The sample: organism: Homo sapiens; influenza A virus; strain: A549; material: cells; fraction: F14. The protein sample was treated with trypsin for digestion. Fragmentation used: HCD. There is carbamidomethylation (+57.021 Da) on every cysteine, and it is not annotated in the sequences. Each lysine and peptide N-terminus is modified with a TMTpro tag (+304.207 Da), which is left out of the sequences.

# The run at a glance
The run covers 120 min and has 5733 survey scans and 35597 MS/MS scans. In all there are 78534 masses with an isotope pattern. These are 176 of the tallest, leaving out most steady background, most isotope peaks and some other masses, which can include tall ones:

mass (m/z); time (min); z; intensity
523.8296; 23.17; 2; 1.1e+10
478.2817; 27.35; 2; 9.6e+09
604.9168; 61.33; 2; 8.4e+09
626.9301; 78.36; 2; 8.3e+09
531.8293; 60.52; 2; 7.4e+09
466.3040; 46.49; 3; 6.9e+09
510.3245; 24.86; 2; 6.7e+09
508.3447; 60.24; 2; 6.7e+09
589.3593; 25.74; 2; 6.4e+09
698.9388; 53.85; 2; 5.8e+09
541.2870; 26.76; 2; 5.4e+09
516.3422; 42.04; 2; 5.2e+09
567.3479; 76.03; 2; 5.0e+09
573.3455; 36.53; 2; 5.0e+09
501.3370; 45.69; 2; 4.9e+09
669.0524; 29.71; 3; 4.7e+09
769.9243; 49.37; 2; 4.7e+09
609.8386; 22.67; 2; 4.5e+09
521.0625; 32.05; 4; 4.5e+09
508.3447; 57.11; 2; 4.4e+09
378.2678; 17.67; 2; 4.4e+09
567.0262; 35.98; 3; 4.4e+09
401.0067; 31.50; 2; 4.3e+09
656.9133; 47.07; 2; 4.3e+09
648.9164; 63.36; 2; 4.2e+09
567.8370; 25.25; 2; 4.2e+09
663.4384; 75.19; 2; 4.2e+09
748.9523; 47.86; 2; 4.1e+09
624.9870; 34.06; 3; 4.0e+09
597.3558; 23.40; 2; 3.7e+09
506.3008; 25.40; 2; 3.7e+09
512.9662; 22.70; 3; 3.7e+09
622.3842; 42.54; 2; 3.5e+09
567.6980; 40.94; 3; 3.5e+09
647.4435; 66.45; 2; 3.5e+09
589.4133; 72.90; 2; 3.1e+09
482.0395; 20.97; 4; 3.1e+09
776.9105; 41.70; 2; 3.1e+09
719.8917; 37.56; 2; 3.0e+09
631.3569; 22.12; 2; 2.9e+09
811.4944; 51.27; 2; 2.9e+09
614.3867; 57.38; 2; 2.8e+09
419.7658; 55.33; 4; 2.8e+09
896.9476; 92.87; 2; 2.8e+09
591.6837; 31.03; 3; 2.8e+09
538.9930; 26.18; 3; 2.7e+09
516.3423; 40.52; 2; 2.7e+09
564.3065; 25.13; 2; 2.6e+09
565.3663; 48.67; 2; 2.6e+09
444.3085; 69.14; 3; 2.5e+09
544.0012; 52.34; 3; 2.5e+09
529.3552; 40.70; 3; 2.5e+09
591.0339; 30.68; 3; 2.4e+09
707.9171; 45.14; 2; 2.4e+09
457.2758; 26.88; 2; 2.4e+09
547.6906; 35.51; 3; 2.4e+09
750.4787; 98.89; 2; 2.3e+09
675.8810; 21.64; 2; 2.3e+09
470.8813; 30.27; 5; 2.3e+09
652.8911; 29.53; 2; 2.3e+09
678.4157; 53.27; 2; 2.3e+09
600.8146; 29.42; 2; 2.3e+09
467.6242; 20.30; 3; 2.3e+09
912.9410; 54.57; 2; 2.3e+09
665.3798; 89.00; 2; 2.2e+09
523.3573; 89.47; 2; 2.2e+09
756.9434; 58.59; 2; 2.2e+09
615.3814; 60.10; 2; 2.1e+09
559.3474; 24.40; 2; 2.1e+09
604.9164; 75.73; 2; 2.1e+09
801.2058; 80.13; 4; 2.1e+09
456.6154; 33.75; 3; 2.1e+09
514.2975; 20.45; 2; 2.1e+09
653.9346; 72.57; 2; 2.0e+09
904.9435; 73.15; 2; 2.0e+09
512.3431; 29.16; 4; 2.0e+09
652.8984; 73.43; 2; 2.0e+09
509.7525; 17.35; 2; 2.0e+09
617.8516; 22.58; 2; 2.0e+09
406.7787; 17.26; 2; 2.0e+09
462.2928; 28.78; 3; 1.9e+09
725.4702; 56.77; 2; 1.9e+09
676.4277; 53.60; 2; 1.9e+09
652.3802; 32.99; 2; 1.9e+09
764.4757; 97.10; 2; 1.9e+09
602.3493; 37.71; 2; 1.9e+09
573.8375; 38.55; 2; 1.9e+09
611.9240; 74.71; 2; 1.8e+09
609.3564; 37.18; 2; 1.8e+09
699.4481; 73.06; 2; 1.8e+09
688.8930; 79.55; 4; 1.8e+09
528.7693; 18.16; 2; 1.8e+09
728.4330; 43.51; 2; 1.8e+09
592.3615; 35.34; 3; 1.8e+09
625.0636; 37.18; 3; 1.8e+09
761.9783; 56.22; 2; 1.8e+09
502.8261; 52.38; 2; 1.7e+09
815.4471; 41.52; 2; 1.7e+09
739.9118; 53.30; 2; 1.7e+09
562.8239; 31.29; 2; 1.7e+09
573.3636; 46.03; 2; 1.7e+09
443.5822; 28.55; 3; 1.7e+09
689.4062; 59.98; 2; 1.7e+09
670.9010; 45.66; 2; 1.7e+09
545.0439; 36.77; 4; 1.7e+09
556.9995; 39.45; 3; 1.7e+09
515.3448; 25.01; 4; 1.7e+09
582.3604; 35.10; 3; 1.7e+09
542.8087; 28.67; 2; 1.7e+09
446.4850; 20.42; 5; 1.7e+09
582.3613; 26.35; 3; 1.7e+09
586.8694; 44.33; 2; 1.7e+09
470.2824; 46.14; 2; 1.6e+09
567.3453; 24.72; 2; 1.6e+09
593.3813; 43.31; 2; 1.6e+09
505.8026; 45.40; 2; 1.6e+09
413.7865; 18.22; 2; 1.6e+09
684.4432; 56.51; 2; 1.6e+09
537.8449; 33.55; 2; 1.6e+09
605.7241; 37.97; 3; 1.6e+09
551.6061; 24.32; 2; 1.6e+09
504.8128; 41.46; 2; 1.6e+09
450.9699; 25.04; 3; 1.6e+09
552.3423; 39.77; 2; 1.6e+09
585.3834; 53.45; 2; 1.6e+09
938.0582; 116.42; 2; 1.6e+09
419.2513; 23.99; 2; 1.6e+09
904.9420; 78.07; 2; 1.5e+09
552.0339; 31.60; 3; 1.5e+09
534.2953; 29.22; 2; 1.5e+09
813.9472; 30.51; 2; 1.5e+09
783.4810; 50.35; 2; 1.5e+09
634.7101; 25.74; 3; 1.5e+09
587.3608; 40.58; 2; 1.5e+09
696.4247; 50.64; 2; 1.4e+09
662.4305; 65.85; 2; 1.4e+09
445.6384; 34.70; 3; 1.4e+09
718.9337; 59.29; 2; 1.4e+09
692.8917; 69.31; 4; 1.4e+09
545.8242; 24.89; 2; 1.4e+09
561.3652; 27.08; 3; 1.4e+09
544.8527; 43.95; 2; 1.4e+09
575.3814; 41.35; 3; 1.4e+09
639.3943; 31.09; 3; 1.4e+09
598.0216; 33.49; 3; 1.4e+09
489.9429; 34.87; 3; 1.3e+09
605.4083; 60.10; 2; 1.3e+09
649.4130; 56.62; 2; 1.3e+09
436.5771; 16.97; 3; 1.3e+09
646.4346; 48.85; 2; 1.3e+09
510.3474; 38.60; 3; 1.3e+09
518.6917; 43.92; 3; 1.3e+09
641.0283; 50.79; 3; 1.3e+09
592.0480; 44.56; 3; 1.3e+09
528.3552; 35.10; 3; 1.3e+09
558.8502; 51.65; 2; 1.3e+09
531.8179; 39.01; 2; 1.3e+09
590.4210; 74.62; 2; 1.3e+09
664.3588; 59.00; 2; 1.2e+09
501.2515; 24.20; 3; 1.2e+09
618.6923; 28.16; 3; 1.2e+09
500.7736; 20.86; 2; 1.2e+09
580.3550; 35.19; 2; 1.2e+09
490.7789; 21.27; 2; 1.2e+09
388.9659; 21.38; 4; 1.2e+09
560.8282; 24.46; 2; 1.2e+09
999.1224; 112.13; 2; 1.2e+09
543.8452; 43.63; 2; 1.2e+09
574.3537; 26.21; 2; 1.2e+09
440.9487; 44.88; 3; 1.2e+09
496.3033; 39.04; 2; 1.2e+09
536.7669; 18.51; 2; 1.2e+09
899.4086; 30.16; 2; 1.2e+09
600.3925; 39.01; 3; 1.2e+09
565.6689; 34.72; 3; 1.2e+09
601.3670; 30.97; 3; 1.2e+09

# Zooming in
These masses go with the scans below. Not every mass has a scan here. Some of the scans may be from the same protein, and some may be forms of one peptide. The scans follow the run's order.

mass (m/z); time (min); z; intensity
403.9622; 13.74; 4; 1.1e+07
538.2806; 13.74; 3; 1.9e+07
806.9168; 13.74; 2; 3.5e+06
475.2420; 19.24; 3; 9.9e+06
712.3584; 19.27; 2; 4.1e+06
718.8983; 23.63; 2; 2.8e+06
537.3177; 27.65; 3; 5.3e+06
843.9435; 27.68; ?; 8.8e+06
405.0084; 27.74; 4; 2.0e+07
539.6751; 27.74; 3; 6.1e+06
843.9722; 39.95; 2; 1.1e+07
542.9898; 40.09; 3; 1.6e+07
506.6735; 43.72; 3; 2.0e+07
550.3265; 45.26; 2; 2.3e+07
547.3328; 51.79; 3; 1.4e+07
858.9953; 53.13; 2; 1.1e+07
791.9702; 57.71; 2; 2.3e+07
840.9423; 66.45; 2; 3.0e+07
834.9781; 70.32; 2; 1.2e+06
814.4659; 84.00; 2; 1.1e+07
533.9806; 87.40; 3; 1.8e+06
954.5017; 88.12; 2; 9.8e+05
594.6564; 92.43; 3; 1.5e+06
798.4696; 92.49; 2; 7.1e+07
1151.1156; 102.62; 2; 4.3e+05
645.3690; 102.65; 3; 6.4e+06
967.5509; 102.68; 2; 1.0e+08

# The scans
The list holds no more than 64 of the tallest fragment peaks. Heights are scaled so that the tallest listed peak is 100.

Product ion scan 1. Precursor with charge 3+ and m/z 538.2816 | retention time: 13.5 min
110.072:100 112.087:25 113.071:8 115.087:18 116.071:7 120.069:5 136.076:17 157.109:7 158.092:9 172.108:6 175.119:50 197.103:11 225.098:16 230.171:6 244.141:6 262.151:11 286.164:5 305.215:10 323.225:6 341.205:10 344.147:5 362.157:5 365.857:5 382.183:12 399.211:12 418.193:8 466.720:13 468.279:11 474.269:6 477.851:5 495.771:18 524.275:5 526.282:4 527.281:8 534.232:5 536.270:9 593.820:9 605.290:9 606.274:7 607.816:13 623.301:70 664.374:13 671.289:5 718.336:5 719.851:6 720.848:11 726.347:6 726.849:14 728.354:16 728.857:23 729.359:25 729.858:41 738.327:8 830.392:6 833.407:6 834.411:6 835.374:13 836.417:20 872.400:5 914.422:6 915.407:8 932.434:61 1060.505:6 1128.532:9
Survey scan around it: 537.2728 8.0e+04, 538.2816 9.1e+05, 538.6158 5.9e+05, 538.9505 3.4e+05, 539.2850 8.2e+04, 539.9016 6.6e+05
Assigned peaks:
- y1 +R, 175.119
- y2 +S, 262.151
- y3 +H, 399.211
- y4 +H, 536.270
- y5 +S, 623.301
- y6 +D, 738.327
- y7 +P, 835.374
- y7++, 418.193
- y8 +P, 932.434
- y8++, 466.720
- b1 +Y, 468.279
- b3++ +GR, 341.205
- b6++ +PPD, 495.771
- b8++ +SH, 607.816
- y1-H2O, 157.109
- y1-NH3, 158.092
- y2-H2O, 244.141
- y3-NH3, 382.183
- y5-H2O, 605.290
- y5-NH3, 606.274
- y8-H2O, 914.422
- y8-NH3, 915.407
- y10-NH3, 1128.532
- b3-NH3, 664.374
- int SH-CO, 197.103
- int SH, 225.098
- int SHH-H2O, 344.147
- int SHH, 362.157
- int PPDSH, 534.232
- int PPDSHH, 671.289
- imm. H, 110.072
- imm. R-NH3, 112.087
- imm. Y, 136.076
- intact tag, 305.215
Rank 1: YGRPPDSHHSR - confident
From: Serine/arginine-rich splicing factor 2 (SRSF2, Q01130)

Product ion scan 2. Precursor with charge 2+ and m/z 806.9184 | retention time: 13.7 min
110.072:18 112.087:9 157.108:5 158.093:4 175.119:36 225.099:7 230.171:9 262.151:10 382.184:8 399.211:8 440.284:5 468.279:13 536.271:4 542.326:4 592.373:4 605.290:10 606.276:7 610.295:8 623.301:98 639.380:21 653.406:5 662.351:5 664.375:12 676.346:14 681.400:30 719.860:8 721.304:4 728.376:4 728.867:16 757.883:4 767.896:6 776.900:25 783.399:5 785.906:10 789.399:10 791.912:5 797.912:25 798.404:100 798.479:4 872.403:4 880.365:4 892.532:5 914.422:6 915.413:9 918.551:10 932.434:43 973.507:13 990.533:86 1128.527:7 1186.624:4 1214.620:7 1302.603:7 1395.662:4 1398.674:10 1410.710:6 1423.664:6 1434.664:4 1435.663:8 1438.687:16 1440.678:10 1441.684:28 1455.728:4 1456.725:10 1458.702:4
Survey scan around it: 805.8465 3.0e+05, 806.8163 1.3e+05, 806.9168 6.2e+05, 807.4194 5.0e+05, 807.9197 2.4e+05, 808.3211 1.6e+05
Same neutral mass as scan 1, in a different charge state and at about the same time. Recurring here: scan 1's b1, y1, y2, y3, y4, y5 and y8.
Assigned peaks:
- y1 +R, 175.119
- y2 +S, 262.151
- y3 +H, 399.211
- y4 +H, 536.271
- y5 +S, 623.301
- y8 +PPD, 932.434
- b1 +Y, 468.279
- b3 +GR, 681.400
- b6 +PPD, 990.533
- b8 +SH, 1214.620
- b9++ +H, 676.346
- b10++ +S, 719.860
- y1-H2O, 157.108
- y1-NH3, 158.093
- y3-NH3, 382.184
- y5-H2O, 605.290
- y5-NH3, 606.276
- y6-NH3, 721.304
- y8-H2O, 914.422
- y8-NH3, 915.413
- y10-NH3, 1128.527
- b3-NH3, 664.375
- b6-NH3, 973.507
- a1, 440.284
- a3, 653.406
- a8, 1186.624
- prec-H2O++, 797.912
- prec-NH3++, 798.404
- int SH, 225.099
- imm. H, 110.072
- imm. R-NH3, 112.087
Rank 1: YGRPPDSHHSR - confident
From: Serine/arginine-rich splicing factor 2 (SRSF2, Q01130)

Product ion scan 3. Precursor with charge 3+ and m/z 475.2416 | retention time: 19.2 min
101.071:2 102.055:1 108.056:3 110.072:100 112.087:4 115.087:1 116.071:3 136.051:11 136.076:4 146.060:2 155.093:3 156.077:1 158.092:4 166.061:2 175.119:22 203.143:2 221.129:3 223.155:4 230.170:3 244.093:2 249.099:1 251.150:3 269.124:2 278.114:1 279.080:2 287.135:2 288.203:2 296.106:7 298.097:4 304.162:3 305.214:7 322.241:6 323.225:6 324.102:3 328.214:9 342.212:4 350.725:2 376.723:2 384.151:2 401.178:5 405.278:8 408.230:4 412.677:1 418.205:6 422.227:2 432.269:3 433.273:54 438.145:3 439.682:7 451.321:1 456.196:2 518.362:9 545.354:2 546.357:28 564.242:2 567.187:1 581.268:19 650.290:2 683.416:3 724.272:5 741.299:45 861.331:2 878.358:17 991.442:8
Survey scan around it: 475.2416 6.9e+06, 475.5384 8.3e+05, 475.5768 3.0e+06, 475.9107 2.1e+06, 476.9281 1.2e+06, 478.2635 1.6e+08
Assigned peaks:
- y1 +R, 175.119
- y2 +E, 304.162
- y3 +N, 418.205
- y4 +Y, 581.268
- y5 +C, 741.299
- y6 +H, 878.358
- y6++, 439.682
- y7 +L, 991.442
- b1 +Q, 433.273
- b2 +L, 546.357
- b3 +H, 683.416
- b3++, 342.212
- b4++ +C, 422.227
- y1-NH3, 158.092
- y2-NH3, 287.135
- y3-NH3, 401.178
- y4-NH3, 564.242
- y5-NH3, 724.272
- y6-NH3, 861.331
- a1, 405.278
- a2, 518.362
- int LH-CO, 223.155
- int NE, 244.093
- int LH, 251.150
- int YN, 278.114
- int CY-CO, 296.106
- int HC, 298.097
- int CY, 324.102
- int CYN, 438.145
- int CYNE, 567.187
- imm. Q, 101.071
- imm. E, 102.055
- imm. H, 110.072
- imm. R-NH3, 112.087
- imm. Y, 136.076
- intact tag, 305.214
Rank 1: QLHCYNER - confident
From: NBAS subunit of NRZ tethering complex (NBAS, A2RRP1)

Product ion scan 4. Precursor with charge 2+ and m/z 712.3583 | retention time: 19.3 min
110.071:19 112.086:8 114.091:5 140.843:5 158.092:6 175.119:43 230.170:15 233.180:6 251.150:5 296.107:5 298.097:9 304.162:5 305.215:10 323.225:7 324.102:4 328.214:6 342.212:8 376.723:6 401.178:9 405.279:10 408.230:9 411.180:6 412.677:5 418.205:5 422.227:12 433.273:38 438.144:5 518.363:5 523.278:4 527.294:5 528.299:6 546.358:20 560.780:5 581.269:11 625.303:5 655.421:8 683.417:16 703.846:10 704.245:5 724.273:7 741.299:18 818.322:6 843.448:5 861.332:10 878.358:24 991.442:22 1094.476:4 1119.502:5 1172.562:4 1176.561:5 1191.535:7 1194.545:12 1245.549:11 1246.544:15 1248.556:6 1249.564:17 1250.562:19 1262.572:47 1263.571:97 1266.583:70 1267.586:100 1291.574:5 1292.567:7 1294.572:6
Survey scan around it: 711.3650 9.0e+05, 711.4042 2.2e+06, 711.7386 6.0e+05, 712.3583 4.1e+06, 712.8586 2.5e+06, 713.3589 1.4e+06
The same neutral mass as scan 3, at another charge and at about the same time. Shared peaks include that scan's b4++, y1, y2, y3, y4, y5, y6 and y7.
Assigned peaks:
- y1 +R, 175.119
- y2 +E, 304.162
- y3 +N, 418.205
- y4 +Y, 581.269
- y5 +C, 741.299
- y6 +H, 878.358
- y7 +L, 991.442
- b1 +Q, 433.273
- b2 +L, 546.358
- b3 +H, 683.417
- b4 +C, 843.448
- b4++, 422.227
- b6++ +YN, 560.780
- b7++ +E, 625.303
- y1-NH3, 158.092
- y3-NH3, 401.178
- y5-NH3, 724.273
- y6-NH3, 861.332
- a1, 405.279
- a2, 518.363
- a3, 655.421
- prec-NH3++, 703.846
- int LHC, 411.180
- int CYN, 438.144
- imm. H, 110.071
- imm. R-NH3, 112.086
- intact tag, 305.215
Rank 1: QLHCYNER - confident
From: NBAS subunit of NRZ tethering complex (NBAS, A2RRP1)

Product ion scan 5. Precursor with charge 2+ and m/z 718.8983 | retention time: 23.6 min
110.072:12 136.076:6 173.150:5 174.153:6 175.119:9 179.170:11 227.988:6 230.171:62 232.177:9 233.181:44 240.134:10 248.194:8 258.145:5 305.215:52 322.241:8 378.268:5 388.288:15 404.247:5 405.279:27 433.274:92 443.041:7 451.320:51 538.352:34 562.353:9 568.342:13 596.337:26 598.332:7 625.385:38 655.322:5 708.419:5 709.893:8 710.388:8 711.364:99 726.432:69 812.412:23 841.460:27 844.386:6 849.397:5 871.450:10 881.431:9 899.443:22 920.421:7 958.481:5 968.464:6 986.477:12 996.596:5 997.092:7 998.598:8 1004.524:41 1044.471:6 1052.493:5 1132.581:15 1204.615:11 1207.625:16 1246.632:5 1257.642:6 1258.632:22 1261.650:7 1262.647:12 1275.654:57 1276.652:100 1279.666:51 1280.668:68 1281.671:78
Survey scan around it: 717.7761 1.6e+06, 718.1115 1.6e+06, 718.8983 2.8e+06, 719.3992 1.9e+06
Assigned peaks:
- y1 +K, 451.320
- y2 +S, 538.352
- y3 +S, 625.385
- y4 +T, 726.432
- y5 +D, 841.460
- y6 +Y, 1004.524
- b1 +Q, 433.274
- b2 +Y, 596.337
- b3 +D, 711.364
- b4 +T, 812.412
- b5 +S, 899.443
- b6 +S, 986.477
- y4-H2O, 708.419
- b5-H2O, 881.431
- b6-H2O, 968.464
- a1, 405.279
- a2, 568.342
- a5, 871.450
- a6, 958.481
- prec-H2O++, 709.893
- prec-NH3++, 710.388
- imm. Y, 136.076
- intact tag, 305.215
Rank 1: QYDTSSK - confident
From: AF4/FMR2 family member 1 (AFF1, P51825)

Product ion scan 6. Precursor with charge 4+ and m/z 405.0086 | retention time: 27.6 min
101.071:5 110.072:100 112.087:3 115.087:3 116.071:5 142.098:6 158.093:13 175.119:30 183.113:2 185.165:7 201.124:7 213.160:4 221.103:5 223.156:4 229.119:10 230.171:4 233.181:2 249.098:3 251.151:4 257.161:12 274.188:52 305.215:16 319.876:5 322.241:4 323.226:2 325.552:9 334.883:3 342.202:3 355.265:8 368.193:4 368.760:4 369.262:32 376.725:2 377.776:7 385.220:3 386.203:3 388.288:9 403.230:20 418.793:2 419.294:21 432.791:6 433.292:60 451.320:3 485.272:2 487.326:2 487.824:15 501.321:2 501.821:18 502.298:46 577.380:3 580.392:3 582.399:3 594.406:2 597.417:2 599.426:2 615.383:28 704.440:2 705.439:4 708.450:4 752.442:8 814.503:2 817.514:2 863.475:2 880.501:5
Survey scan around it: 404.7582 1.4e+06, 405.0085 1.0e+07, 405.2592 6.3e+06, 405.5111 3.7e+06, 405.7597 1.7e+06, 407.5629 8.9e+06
Assigned peaks:
- y1 +R, 175.119
- y2 +V, 274.188
- y3 +E, 403.230
- y4 +V, 502.298
- y5 +L, 615.383
- y6 +H, 752.442
- y6++, 376.725
- y7 +Q, 880.501
- b1++ +K, 369.262
- b2++ +Q, 433.292
- b3++ +H, 501.821
- b3+++, 334.883
- y1-NH3, 158.093
- y2-NH3, 257.161
- y3-H2O, 385.220
- y3-NH3, 386.203
- y4-NH3, 485.272
- y7-NH3, 863.475
- int LV-CO, 185.165
- int VE-CO, 201.124
- int LV, 213.160
- int HL-CO, 223.156
- int VE, 229.119
- int HL, 251.151
- int LVE, 342.202
- imm. Q, 101.071
- imm. H, 110.072
- imm. R-NH3, 112.087
- intact tag, 305.215
Rank 1: KQHLVEVR - confident
From: Cytoplasmic dynein 1 heavy chain 1 (DYNC1H1, Q14204)

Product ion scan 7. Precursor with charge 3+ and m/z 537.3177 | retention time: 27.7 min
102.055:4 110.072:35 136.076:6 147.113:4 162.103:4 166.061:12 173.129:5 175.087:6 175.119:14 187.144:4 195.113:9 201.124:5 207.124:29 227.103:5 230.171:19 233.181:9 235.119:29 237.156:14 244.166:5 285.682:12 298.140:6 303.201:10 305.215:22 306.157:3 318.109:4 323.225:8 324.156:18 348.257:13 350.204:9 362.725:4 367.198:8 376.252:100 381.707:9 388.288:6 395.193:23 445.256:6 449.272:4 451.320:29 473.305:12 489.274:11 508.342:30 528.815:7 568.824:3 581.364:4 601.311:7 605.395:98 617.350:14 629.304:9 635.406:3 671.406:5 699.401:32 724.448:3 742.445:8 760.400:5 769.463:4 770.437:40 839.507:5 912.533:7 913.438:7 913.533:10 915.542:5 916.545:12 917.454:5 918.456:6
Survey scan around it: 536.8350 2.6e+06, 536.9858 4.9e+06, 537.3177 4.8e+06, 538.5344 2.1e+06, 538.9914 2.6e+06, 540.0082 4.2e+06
Assigned peaks:
- y1 +K, 451.320
- y2 +G, 508.342
- y3 +P, 605.395
- y3++, 303.201
- y5 +PH, 839.507
- y8++ +PEA, 568.824
- y9++ +P, 617.350
- b1 +A, 376.252
- b2 +P, 473.305
- b4 +PE, 699.401
- b5 +A, 770.437
- y4-H2O, 724.448
- a1, 348.257
- a4, 671.406
- a5, 742.445
- int PP, 195.113
- int PH-CO, 207.124
- int PE, 227.103
- int PH, 235.119
- int PEA, 298.140
- int APH, 306.157
- int PPE, 324.156
- int PPEA, 395.193
- int PPEAPH, 629.304
- imm. E, 102.055
- imm. H, 110.072
- intact tag, 305.215
Rank 1: APPEAPHPGK isolated at M+1 - confident
From: AF4/FMR2 family member 1 (AFF1, P51825)

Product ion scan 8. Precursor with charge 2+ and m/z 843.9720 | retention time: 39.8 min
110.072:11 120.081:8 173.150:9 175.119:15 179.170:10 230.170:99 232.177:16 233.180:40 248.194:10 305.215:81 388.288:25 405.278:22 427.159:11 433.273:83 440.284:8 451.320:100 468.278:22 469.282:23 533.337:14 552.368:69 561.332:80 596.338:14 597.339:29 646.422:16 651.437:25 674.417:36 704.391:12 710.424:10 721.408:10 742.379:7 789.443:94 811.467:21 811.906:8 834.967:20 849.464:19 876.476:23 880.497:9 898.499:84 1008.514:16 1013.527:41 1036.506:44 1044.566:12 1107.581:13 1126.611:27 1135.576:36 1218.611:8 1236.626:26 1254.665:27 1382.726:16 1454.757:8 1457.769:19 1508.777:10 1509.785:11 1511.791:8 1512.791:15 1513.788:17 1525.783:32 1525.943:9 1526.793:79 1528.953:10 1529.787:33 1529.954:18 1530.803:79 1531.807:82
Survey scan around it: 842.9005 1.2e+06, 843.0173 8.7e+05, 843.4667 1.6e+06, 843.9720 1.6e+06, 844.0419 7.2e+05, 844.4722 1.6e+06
Assigned peaks:
- y1 +K, 451.320
- y2 +T, 552.368
- y3 +V, 651.437
- y4 +C, 811.467
- y5 +S, 898.499
- y6 +D, 1013.527
- y7 +L, 1126.611
- y8 +Q, 1254.665
- b1 +Q, 433.273
- b2 +Q, 561.332
- b3 +L, 674.417
- b4 +D, 789.443
- b5 +S, 876.476
- b6 +C, 1036.506
- b7 +V, 1135.576
- b8 +T, 1236.626
- y5-H2O, 880.497
- b8-H2O, 1218.611
- a1, 405.278
- a2, 533.337
- a3, 646.422
- a6, 1008.514
- a7, 1107.581
- prec-H2O++, 834.967
- intact tag, 305.215
Rank 1: QQLDSCVTK - confident
From: Protein FAM136A (FAM136A, Q96C01)

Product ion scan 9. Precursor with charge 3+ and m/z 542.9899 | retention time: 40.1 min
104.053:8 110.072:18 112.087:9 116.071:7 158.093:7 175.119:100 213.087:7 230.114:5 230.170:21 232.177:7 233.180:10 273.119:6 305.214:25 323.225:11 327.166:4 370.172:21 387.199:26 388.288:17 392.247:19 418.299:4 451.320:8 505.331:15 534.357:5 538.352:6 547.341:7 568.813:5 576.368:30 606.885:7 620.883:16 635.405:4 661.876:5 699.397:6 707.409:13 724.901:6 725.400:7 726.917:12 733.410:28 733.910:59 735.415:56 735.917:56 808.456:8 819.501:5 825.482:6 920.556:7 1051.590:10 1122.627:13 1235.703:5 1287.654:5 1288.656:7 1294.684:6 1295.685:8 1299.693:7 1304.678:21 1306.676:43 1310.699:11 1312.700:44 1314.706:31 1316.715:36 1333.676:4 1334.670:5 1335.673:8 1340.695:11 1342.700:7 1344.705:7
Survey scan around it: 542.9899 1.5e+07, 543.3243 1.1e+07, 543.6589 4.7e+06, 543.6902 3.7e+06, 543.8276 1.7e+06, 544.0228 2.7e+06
Assigned peaks:
- y1 +R, 175.119
- y3 +PD, 387.199
- y4 +K, 819.501
- y5 +T, 920.556
- y6 +M, 1051.590
- y7 +A, 1122.627
- y8 +L, 1235.703
- b1 +S, 392.247
- b2 +L, 505.331
- b3 +A, 576.368
- b4 +M, 707.409
- b5 +T, 808.456
- b6++ +K, 620.883
- b8++ +PD, 726.917
- y1-NH3, 158.093
- y2-NH3, 273.119
- y3-NH3, 370.172
- imm. M, 104.053
- imm. R-NH3, 112.087
- intact tag, 305.214
Rank 1: SLAMTKPDR - confident
From: Cytoplasmic dynein 1 heavy chain 1 (DYNC1H1, Q14204)

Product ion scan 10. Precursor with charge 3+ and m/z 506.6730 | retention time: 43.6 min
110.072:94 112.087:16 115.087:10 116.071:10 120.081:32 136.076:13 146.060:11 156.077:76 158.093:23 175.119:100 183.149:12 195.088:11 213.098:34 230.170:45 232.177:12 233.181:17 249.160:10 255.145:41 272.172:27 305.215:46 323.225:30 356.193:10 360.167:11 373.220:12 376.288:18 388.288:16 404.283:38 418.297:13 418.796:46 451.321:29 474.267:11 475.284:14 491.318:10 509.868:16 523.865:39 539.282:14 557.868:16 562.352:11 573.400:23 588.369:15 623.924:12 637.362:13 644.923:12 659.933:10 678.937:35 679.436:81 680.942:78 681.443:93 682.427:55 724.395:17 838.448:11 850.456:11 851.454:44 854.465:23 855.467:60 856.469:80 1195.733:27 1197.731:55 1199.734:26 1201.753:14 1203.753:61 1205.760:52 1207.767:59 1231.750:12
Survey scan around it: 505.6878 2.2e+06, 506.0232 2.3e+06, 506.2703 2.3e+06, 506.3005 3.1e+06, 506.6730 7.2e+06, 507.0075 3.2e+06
Assigned peaks:
- y1 +R, 175.119
- y2 +P, 272.172
- y3 +T, 373.220
- y6 +PIV, 682.427
- y7++ +K, 557.868
- b1 +V, 404.283
- b2++ +K, 418.796
- b4++ +PI, 523.865
- b5++ +V, 573.400
- b6++ +T, 623.924
- y1-NH3, 158.093
- y2-NH3, 255.145
- y3-NH3, 356.193
- a1, 376.288
- imm. R-NH3, 112.087
- intact tag, 305.215
Rank 1: VKPIVTPR - confident
From: Guanine deaminase (GDA, Q9Y2T3)

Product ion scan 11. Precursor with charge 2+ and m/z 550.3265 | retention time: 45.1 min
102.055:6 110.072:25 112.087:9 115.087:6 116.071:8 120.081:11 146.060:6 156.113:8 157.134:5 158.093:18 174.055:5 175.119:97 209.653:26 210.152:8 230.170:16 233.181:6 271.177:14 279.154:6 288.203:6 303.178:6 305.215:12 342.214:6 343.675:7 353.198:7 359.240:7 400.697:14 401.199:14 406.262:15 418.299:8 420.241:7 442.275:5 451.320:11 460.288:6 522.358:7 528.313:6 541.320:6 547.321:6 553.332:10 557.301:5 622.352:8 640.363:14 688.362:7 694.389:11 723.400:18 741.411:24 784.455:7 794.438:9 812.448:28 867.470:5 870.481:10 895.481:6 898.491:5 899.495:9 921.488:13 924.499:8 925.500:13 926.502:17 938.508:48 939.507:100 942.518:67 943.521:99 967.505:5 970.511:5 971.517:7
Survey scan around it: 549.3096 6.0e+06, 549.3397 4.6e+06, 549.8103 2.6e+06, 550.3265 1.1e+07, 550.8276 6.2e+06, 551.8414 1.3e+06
Assigned peaks:
- y1 +R, 175.119
- y2 +L, 288.203
- y3 +A, 359.240
- y4 +T, 460.288
- y5 +S, 547.321
- y6 +F, 694.389
- b1 +T, 406.262
- b2 +F, 553.332
- b3 +S, 640.363
- b4 +T, 741.411
- b5 +A, 812.448
- y1-NH3, 158.093
- y2-NH3, 271.177
- y3-NH3, 342.214
- y4-H2O, 442.275
- b3-H2O, 622.352
- b4-H2O, 723.400
- b5-H2O, 794.438
- a5, 784.455
- prec-H2O++, 541.320
- imm. R-NH3, 112.087
- imm. F, 120.081
- intact tag, 305.215
Rank 1: TFSTALR - confident
From: NBAS subunit of NRZ tethering complex (NBAS, A2RRP1)

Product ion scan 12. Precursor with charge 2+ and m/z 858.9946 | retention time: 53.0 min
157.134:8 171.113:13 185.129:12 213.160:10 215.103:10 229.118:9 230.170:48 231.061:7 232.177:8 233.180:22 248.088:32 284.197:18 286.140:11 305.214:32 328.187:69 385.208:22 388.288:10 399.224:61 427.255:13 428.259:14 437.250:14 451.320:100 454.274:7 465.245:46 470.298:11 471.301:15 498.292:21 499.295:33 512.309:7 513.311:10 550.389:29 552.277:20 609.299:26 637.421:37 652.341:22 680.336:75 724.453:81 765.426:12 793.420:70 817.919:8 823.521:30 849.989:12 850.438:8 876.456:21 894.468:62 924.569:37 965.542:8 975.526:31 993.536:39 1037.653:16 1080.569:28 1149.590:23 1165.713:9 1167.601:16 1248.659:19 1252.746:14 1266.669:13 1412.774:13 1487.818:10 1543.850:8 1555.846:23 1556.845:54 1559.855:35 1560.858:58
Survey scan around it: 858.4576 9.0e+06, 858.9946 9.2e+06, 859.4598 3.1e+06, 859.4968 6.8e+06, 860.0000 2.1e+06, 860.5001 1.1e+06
Assigned peaks:
- y1 +K, 451.320
- y2 +V, 550.389
- y3 +S, 637.421
- y4 +S, 724.453
- y5 +V, 823.521
- y6 +T, 924.569
- y7 +L, 1037.653
- y9 +GA, 1165.713
- y10 +S, 1252.746
- b1 +C, 465.245
- b2 +S, 552.277
- b3 +G, 609.299
- b4 +A, 680.336
- b5 +L, 793.420
- b6 +T, 894.468
- b7 +V, 993.536
- b8 +S, 1080.569
- b9 +S, 1167.601
- b10 +V, 1266.669
- y6-NH3++, 454.274
- b6-H2O, 876.456
- b7-H2O, 975.526
- b9-H2O, 1149.590
- b10-H2O, 1248.659
- a1, 437.250
- a4, 652.341
- a5, 765.426
- a7, 965.542
- prec-H2O++, 849.989
- int AL-CO, 157.134
- int AL, 185.129
- intact tag, 305.214
Rank 1: CSGALTVSSVK - confident
From: NBAS subunit of NRZ tethering complex (NBAS, A2RRP1)

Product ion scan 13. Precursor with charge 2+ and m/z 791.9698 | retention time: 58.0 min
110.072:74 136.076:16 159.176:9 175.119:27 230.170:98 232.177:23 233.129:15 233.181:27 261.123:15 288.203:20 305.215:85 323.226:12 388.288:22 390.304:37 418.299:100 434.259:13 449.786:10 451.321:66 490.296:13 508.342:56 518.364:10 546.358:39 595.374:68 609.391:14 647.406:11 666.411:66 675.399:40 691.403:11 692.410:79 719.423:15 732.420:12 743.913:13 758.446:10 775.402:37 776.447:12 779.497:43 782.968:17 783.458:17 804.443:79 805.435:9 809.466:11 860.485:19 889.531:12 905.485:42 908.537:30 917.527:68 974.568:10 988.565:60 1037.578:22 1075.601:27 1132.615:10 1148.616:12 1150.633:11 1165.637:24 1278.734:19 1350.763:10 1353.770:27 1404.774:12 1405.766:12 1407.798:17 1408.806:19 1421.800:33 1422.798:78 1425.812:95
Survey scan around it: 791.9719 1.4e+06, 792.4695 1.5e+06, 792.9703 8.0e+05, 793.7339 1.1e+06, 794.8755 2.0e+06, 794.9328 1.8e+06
Assigned peaks:
- y1 +K, 451.321
- y2 +G, 508.342
- y3 +S, 595.374
- y4 +A, 666.411
- y5 +L, 779.497
- y6 +E, 908.537
- y7 +E, 1037.578
- y8 +Q, 1165.637
- b1 +L, 418.299
- b2 +Q, 546.358
- b3 +E, 675.399
- b4 +E, 804.443
- b5 +L, 917.527
- b6 +A, 988.565
- b7 +S, 1075.601
- b8 +G, 1132.615
- y8-NH3, 1148.616
- a1, 390.304
- a2, 518.364
- a3, 647.406
- a4, 776.447
- a5, 889.531
- prec-H2O++, 782.968
- prec-NH3++, 783.458
- intact tag, 305.215
Rank 1: LQEELASGK - confident
From: Pre-mRNA-splicing factor SLU7 (SLU7, O95391)

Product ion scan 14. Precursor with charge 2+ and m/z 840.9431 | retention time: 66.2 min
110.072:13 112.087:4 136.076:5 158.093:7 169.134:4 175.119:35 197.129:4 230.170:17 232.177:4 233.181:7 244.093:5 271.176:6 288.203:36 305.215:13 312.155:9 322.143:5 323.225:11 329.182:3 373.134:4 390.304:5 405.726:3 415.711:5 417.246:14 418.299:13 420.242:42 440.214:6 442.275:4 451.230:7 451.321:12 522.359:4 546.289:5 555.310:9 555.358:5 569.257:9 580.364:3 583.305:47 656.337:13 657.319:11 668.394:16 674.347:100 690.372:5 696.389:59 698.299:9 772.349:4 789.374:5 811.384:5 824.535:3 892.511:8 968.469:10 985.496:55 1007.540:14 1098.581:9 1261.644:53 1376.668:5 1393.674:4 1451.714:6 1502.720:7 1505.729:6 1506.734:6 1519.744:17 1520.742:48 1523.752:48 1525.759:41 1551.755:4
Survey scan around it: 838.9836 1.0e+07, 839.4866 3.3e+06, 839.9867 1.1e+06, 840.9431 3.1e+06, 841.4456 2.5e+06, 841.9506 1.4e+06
Assigned peaks:
- y1 +R, 175.119
- y2 +L, 288.203
- y3 +E, 417.246
- y4 +E, 546.289
- y5 +Q, 674.347
- y6 +D, 789.374
- y8 +PV, 985.496
- y9 +I, 1098.581
- y10 +Y, 1261.644
- b1 +D, 420.242
- b2 +Y, 583.305
- b3 +I, 696.389
- b5 +PV, 892.511
- b6 +D, 1007.540
- b9 +QEE, 1393.674
- y1-NH3, 158.093
- y2-NH3, 271.176
- y5-H2O, 656.337
- y5-NH3, 657.319
- y6-NH3, 772.349
- y8-NH3, 968.469
- b9-NH3, 1376.668
- a2, 555.310
- a3, 668.394
- int PV-CO, 169.134
- int PV, 197.129
- int DQ, 244.093
- int PVD, 312.155
- int DQE, 373.134
- int PVDQ, 440.214
- int PVDQE, 569.257
- int PVDQEE, 698.299
- imm. R-NH3, 112.087
- imm. Y, 136.076
- intact tag, 305.215
Rank 1: DYIPVDQEELR - confident
From: Cytoplasmic dynein 1 heavy chain 1 (DYNC1H1, Q14204)

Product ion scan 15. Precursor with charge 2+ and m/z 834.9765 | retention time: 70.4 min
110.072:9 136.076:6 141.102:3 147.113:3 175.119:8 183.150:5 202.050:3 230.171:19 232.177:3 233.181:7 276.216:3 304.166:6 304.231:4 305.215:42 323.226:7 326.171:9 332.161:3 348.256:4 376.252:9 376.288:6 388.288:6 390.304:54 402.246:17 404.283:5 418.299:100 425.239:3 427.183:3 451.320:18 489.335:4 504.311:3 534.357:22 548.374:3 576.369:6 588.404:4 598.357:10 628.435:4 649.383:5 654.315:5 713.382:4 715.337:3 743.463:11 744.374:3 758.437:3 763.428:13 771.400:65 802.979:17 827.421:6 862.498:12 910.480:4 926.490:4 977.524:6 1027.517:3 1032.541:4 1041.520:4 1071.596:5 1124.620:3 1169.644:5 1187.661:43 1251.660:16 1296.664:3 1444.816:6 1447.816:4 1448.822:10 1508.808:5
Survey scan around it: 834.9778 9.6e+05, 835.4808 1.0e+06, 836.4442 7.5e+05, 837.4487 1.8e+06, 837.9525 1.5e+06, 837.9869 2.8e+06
Assigned peaks:
- y1 +K, 451.320
- y2 +M[Oxidation], 598.357
- y3 +D, 713.382
- y4 +N, 827.421
- y5 +V, 926.490
- y6 +D, 1041.520
- y8 +PL, 1251.660
- b1 +I, 418.299
- b3 +PL, 628.435
- b4 +D, 743.463
- b7 +VND, 1071.596
- y2-CH4SO, 534.357
- y3-CH4SO, 649.383
- y4-CH4SO, 763.428
- y5-CH4SO, 862.498
- y6-CH4SO, 977.524
- y8-CH4SO, 1187.661
- a1, 390.304
- prec-CH4SO++, 802.979
- int PLD, 326.171
- int PLDV, 425.239
- intact tag, 305.215
Rank 1: IPLDVNDM[Oxidation]K - confident
From: Cysteine desulfurase (NFS1, Q9Y697)

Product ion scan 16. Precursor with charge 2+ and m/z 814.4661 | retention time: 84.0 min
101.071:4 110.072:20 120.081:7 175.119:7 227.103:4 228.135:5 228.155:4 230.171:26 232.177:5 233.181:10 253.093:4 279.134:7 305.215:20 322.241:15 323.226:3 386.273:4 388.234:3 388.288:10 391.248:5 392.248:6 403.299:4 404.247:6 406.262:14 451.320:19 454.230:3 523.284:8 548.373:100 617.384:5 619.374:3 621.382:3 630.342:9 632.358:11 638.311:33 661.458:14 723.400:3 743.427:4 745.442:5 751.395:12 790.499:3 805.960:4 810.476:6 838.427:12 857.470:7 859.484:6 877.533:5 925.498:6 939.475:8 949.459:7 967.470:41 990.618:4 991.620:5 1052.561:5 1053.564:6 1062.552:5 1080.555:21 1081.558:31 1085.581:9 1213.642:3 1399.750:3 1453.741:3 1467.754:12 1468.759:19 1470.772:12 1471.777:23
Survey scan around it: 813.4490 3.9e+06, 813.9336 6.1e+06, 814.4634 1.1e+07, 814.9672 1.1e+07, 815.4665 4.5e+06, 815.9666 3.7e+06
Assigned peaks:
- y1 +K, 451.320
- y2 +P, 548.373
- y3 +L, 661.458
- y4 +E, 790.499
- y5 +S, 877.533
- y6 +L, 990.618
- b1 +W[Dioxidation], 523.284
- b2 +D, 638.311
- b3 +L, 751.395
- b4 +S, 838.427
- b5 +E, 967.470
- b6 +L, 1080.555
- b5-H2O, 949.459
- b6-H2O, 1062.552
- a3, 723.400
- a5, 939.475
- a6, 1052.561
- intact tag, 305.215
- y6 iso1, 991.620
- a6 iso1, 1053.564
Rank 1: W[Dioxidation]DLSELPK - fairly confident
From: Probable ATP-dependent RNA helicase DDX17 (DDX17, Q92841)

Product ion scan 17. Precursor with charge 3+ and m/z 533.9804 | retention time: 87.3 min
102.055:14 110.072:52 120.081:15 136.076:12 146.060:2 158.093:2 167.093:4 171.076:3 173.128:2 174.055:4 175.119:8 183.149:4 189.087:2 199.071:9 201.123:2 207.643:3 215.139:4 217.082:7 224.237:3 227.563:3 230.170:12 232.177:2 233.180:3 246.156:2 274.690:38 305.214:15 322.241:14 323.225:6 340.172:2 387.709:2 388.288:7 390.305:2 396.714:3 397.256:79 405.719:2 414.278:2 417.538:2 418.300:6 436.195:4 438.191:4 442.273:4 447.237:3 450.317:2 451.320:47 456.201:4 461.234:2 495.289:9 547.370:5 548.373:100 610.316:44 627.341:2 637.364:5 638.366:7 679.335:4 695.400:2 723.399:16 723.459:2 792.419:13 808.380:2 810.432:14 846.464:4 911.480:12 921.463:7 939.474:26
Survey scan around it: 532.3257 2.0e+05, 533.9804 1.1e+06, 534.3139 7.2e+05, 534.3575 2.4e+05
Relative to scan 16, this peptide measures about 28.00 Da lighter. Shared peaks include that scan's y1 and y2. Shifted by that mass: that scan's b1 to 495.289, b2 to 610.316, b3 to 723.399, b4 to 810.432, b5 to 939.474.
Assigned peaks:
- y1 +K, 451.320
- y2 +P, 548.373
- y2++, 274.690
- b1 +W[Trp->Kynurenin], 495.289
- b2 +D, 610.316
- b3 +L, 723.399
- b4 +S, 810.432
- b5 +E, 939.474
- b4-H2O, 792.419
- b5-H2O, 921.463
- a3, 695.400
- a5, 911.480
- int LS-CO, 173.128
- int SE-CO, 189.087
- int SE-H2O, 199.071
- int LS, 201.123
- int SE, 217.082
- imm. E, 102.055
- intact tag, 305.214
Rank 1: W[Trp->Kynurenin]DLSELPK - fairly confident
From: Probable ATP-dependent RNA helicase DDX17 (DDX17, Q92841)

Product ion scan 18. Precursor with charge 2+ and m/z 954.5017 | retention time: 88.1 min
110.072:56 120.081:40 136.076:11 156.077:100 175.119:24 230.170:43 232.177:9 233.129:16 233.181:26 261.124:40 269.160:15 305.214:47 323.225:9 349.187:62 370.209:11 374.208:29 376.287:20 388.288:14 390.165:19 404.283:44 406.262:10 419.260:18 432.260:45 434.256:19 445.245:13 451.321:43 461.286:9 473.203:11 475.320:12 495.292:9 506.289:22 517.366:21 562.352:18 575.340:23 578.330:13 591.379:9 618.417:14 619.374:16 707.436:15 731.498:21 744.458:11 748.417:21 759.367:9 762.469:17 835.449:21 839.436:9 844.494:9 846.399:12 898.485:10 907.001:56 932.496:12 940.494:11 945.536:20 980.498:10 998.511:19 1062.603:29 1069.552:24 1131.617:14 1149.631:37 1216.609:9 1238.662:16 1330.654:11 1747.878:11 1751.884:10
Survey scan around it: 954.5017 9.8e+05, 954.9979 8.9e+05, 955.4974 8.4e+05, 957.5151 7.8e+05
Assigned peaks:
- y1 +H, 156.077
- y2 +L, 269.160
- y3 +T, 370.209
- y6 +PYE, 759.367
- y7 +S, 846.399
- b1 +V, 404.283
- b2 +L, 517.366
- b3 +T, 618.417
- b4 +L, 731.498
- b7 +SED, 1062.603
- b8 +S, 1149.631
- b8-H2O, 1131.617
- a1, 376.287
- int PYE, 390.165
- imm. H, 110.072
- imm. Y, 136.076
- intact tag, 305.214
Rank 1: VLTLSEDSPYETLH - confident
From: Cytoplasmic dynein 1 heavy chain 1 (DYNC1H1, Q14204)

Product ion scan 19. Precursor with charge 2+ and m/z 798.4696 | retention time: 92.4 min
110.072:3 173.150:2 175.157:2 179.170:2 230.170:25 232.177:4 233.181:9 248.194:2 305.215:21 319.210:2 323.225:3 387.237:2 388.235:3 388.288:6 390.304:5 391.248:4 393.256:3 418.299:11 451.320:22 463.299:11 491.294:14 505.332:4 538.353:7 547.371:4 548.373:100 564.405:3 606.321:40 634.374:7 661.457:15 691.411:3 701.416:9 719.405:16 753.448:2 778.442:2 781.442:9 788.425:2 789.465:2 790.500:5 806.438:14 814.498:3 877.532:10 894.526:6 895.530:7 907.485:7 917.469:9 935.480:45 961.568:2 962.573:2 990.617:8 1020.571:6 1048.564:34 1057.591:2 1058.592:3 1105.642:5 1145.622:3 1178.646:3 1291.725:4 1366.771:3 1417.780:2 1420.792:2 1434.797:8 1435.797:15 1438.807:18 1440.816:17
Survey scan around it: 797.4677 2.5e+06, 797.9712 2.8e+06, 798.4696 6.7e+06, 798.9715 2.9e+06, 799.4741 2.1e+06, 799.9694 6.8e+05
Against scan 17, this peptide measures about 3.99 Da lighter. Shared peaks include that scan's y1 and y2. Moved by the same mass: scan 17's b1 to 491.294, b2 to 606.321, b3 to 719.405, b4 to 806.438, b5 to 935.480.
Assigned peaks:
- y1 +K, 451.320
- y2 +P, 548.373
- y3 +L, 661.457
- y4 +E, 790.500
- y5 +S, 877.532
- y6 +L, 990.617
- y7 +D, 1105.642
- b1 +W, 491.294
- b2 +D, 606.321
- b3 +L, 719.405
- b4 +S, 806.438
- b5 +E, 935.480
- b6 +L, 1048.564
- b7 +P, 1145.622
- y4-NH3++, 387.237
- b4-H2O, 788.425
- b5-H2O, 917.469
- a1, 463.299
- a3, 691.411
- a4, 778.442
- a5, 907.485
- a6, 1020.571
- prec-H2O++, 789.465
- intact tag, 305.215
Rank 1: WDLSELPK - confident
From: Probable ATP-dependent RNA helicase DDX17 (DDX17, Q92841)

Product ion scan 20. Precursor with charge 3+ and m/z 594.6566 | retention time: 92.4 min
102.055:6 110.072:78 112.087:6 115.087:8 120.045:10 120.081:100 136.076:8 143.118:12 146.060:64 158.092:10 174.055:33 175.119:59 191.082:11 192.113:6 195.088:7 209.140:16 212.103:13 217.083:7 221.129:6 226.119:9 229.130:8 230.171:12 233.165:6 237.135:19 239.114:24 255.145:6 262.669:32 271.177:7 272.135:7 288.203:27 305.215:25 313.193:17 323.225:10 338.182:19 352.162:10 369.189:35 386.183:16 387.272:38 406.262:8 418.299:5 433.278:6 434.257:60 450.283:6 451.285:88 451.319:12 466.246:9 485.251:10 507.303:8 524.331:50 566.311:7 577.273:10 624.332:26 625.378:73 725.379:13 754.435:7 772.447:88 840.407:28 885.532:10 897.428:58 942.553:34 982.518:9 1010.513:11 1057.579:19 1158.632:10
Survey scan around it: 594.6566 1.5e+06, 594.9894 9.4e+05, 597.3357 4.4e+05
Assigned peaks:
- y1 +R, 175.119
- y2 +L, 288.203
- y3 +V, 387.272
- y4 +H, 524.331
- y4++, 262.669
- y5 +T, 625.378
- y5++, 313.193
- y6 +F, 772.447
- y7 +L, 885.532
- y8 +G, 942.553
- y9 +D, 1057.579
- y10 +T, 1158.632
- b1 +E, 434.257
- b2 +W[Trp->Kynurenin], 624.332
- b3 +T, 725.379
- b4 +D, 840.407
- b5 +G, 897.428
- b6 +L, 1010.513
- y1-NH3, 158.092
- y2-NH3, 271.177
- y4-NH3, 507.303
- y6-H2O, 754.435
- a1, 406.262
- a6, 982.518
- int HV-CO, 209.140
- int TD, 217.083
- int HV, 237.135
- int TH, 239.114
- int THV, 338.182
- int FTH, 386.183
- int FTHV, 485.251
- imm. E, 102.055
- imm. H, 110.072
- imm. R-NH3, 112.087
- imm. F, 120.081
- intact tag, 305.215
Rank 1: EW[Trp->Kynurenin]TDGLFTHVLR - fairly confident
From: Cytoplasmic dynein 1 heavy chain 1 (DYNC1H1, Q14204)

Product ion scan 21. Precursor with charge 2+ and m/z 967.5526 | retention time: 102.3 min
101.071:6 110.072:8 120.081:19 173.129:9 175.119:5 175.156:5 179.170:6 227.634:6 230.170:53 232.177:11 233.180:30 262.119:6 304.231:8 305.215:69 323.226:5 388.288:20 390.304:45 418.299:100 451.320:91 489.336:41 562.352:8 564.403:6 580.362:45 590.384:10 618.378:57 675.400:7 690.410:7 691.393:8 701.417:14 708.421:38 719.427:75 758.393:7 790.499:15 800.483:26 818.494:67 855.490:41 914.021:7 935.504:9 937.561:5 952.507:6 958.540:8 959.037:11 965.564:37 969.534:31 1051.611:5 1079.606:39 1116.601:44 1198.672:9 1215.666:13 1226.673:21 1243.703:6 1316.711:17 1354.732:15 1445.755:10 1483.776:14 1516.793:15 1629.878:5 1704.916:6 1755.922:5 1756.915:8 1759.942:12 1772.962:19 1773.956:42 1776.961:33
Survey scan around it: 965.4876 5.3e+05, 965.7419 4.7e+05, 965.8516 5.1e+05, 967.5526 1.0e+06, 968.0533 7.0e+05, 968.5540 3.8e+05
Assigned peaks:
- y1 +K, 451.320
- y2 +E, 580.362
- y3 +Q, 708.421
- y4 +F, 855.490
- y5 +N, 969.534
- y6 +F, 1116.601
- y7 +V, 1215.666
- y8 +T, 1316.711
- y9 +E, 1445.755
- y10 +A, 1516.793
- b1 +L, 418.299
- b2 +A, 489.336
- b3 +E, 618.378
- b4 +T, 719.427
- b5 +V, 818.494
- b6 +F, 965.564
- b7 +N, 1079.606
- b8 +F, 1226.673
- b9 +Q, 1354.732
- b10 +E, 1483.776
- y2-H2O, 562.352
- y3-H2O, 690.410
- y3-NH3, 691.393
- y5-NH3, 952.507
- b4-H2O, 701.417
- b5-H2O, 800.483
- a1, 390.304
- a3, 590.384
- a5, 790.499
- a7, 1051.611
- a8, 1198.672
- prec-H2O++, 958.540
- prec-NH3++, 959.037
- int FN, 262.119
- imm. Q, 101.071
- imm. F, 120.081
- intact tag, 305.215
Rank 1: LAETVFNFQEK - confident
From: Cytoplasmic dynein 1 heavy chain 1 (DYNC1H1, Q14204)

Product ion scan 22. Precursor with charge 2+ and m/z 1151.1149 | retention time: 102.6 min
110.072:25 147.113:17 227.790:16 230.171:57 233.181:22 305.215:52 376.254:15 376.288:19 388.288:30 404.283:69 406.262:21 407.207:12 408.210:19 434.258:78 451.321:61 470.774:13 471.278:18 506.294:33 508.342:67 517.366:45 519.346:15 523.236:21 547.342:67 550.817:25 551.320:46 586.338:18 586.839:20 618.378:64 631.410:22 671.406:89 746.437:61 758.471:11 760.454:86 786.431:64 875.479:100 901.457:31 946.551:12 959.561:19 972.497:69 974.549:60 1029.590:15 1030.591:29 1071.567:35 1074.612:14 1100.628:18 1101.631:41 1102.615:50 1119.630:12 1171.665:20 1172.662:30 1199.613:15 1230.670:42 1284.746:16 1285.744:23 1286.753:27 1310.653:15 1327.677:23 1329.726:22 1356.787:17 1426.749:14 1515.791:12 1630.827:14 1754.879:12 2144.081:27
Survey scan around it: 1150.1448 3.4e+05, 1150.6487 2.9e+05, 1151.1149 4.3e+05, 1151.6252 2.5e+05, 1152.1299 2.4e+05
Assigned peaks:
- y1 +K, 451.321
- y2 +G, 508.342
- y3 +Y, 671.406
- y4 +D, 786.431
- y5 +D, 901.457
- y6 +A, 972.497
- y7 +V, 1071.567
- y8 +Q, 1199.613
- y9 +Q, 1327.677
- y10 +V, 1426.749
- y13 +AQQ[Deamidated], 1754.879
- b1 +E, 434.258
- b2 +L, 547.342
- b3 +A, 618.378
- b4 +Q, 746.437
- b5 +Q[Deamidated], 875.479
- b6 +V, 974.549
- b7 +Q, 1102.615
- b8 +Q, 1230.670
- b9 +V, 1329.726
- b11 +AD, 1515.791
- b12 +D, 1630.827
- y9-NH3, 1310.653
- a1, 406.262
- a2, 519.346
- a6, 946.551
- a7, 1074.612
- intact tag, 305.215
Rank 1: ELAQQ[Deamidated]VQQVADDYGK - confident
From: Probable ATP-dependent RNA helicase DDX17 (DDX17, Q92841)

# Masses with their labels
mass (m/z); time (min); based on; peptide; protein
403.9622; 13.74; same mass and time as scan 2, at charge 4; YGRPPDSHHSR; SRSF2
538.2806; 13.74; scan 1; YGRPPDSHHSR; SRSF2
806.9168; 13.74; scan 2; YGRPPDSHHSR; SRSF2
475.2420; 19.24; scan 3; QLHCYNER; NBAS
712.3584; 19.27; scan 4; QLHCYNER; NBAS
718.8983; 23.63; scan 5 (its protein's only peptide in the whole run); QYDTSSK; AFF1 (rests on one peptide)
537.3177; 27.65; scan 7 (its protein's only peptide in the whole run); APPEAPHPGK isolated at M+1; AFF1 (rests on one peptide)
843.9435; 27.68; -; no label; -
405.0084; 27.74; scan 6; KQHLVEVR; DYNC1H1
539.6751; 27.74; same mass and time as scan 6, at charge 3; KQHLVEVR; DYNC1H1
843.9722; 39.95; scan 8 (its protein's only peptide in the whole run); QQLDSCVTK; FAM136A (rests on one peptide)
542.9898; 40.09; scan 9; SLAMTKPDR; DYNC1H1
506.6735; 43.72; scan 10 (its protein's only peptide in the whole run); VKPIVTPR; GDA (rests on one peptide)
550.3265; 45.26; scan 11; TFSTALR; NBAS
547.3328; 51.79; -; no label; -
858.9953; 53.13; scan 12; CSGALTVSSVK; NBAS
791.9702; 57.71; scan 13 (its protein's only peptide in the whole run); LQEELASGK; SLU7 (rests on one peptide)
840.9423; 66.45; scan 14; DYIPVDQEELR; DYNC1H1
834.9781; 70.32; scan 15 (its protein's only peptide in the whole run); IPLDVNDM[Oxidation]K; NFS1 (rests on one peptide)
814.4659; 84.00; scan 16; W[Dioxidation]DLSELPK; DDX17
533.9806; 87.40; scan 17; W[Trp->Kynurenin]DLSELPK; DDX17
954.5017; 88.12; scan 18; VLTLSEDSPYETLH; DYNC1H1
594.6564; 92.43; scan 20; EW[Trp->Kynurenin]TDGLFTHVLR; DYNC1H1
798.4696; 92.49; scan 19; WDLSELPK; DDX17
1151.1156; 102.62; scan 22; ELAQQ[Deamidated]VQQVADDYGK; DDX17
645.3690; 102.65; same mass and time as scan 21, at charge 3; LAETVFNFQEK; DYNC1H1
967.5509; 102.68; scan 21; LAETVFNFQEK; DYNC1H1

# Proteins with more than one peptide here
- Scans 3, 4, 11 and 12: 3 peptides of NBAS subunit of NRZ tethering complex (NBAS, A2RRP1). These scans cover residues 406-416, 1631-1638 and 2359-2365 of its 2371 residues.
- Scans 5 and 7: 2 peptides of AF4/FMR2 family member 1 (AFF1, P51825). These scans cover residues 404-410 and 573-582 of its 1210 residues.
- Scans 6, 9, 14, 18, 20 and 21: 6 peptides of Cytoplasmic dynein 1 heavy chain 1 (DYNC1H1, Q14204). These scans cover residues 137-150, 836-846, 2038-2046, 2274-2285, 2880-2890 and 3301-3308 of its 4646 residues.
- Scans 16, 17, 19 and 22: 2 peptides of Probable ATP-dependent RNA helicase DDX17 (DDX17, Q92841). These scans cover residues 122-129 and 255-269 of its 729 residues.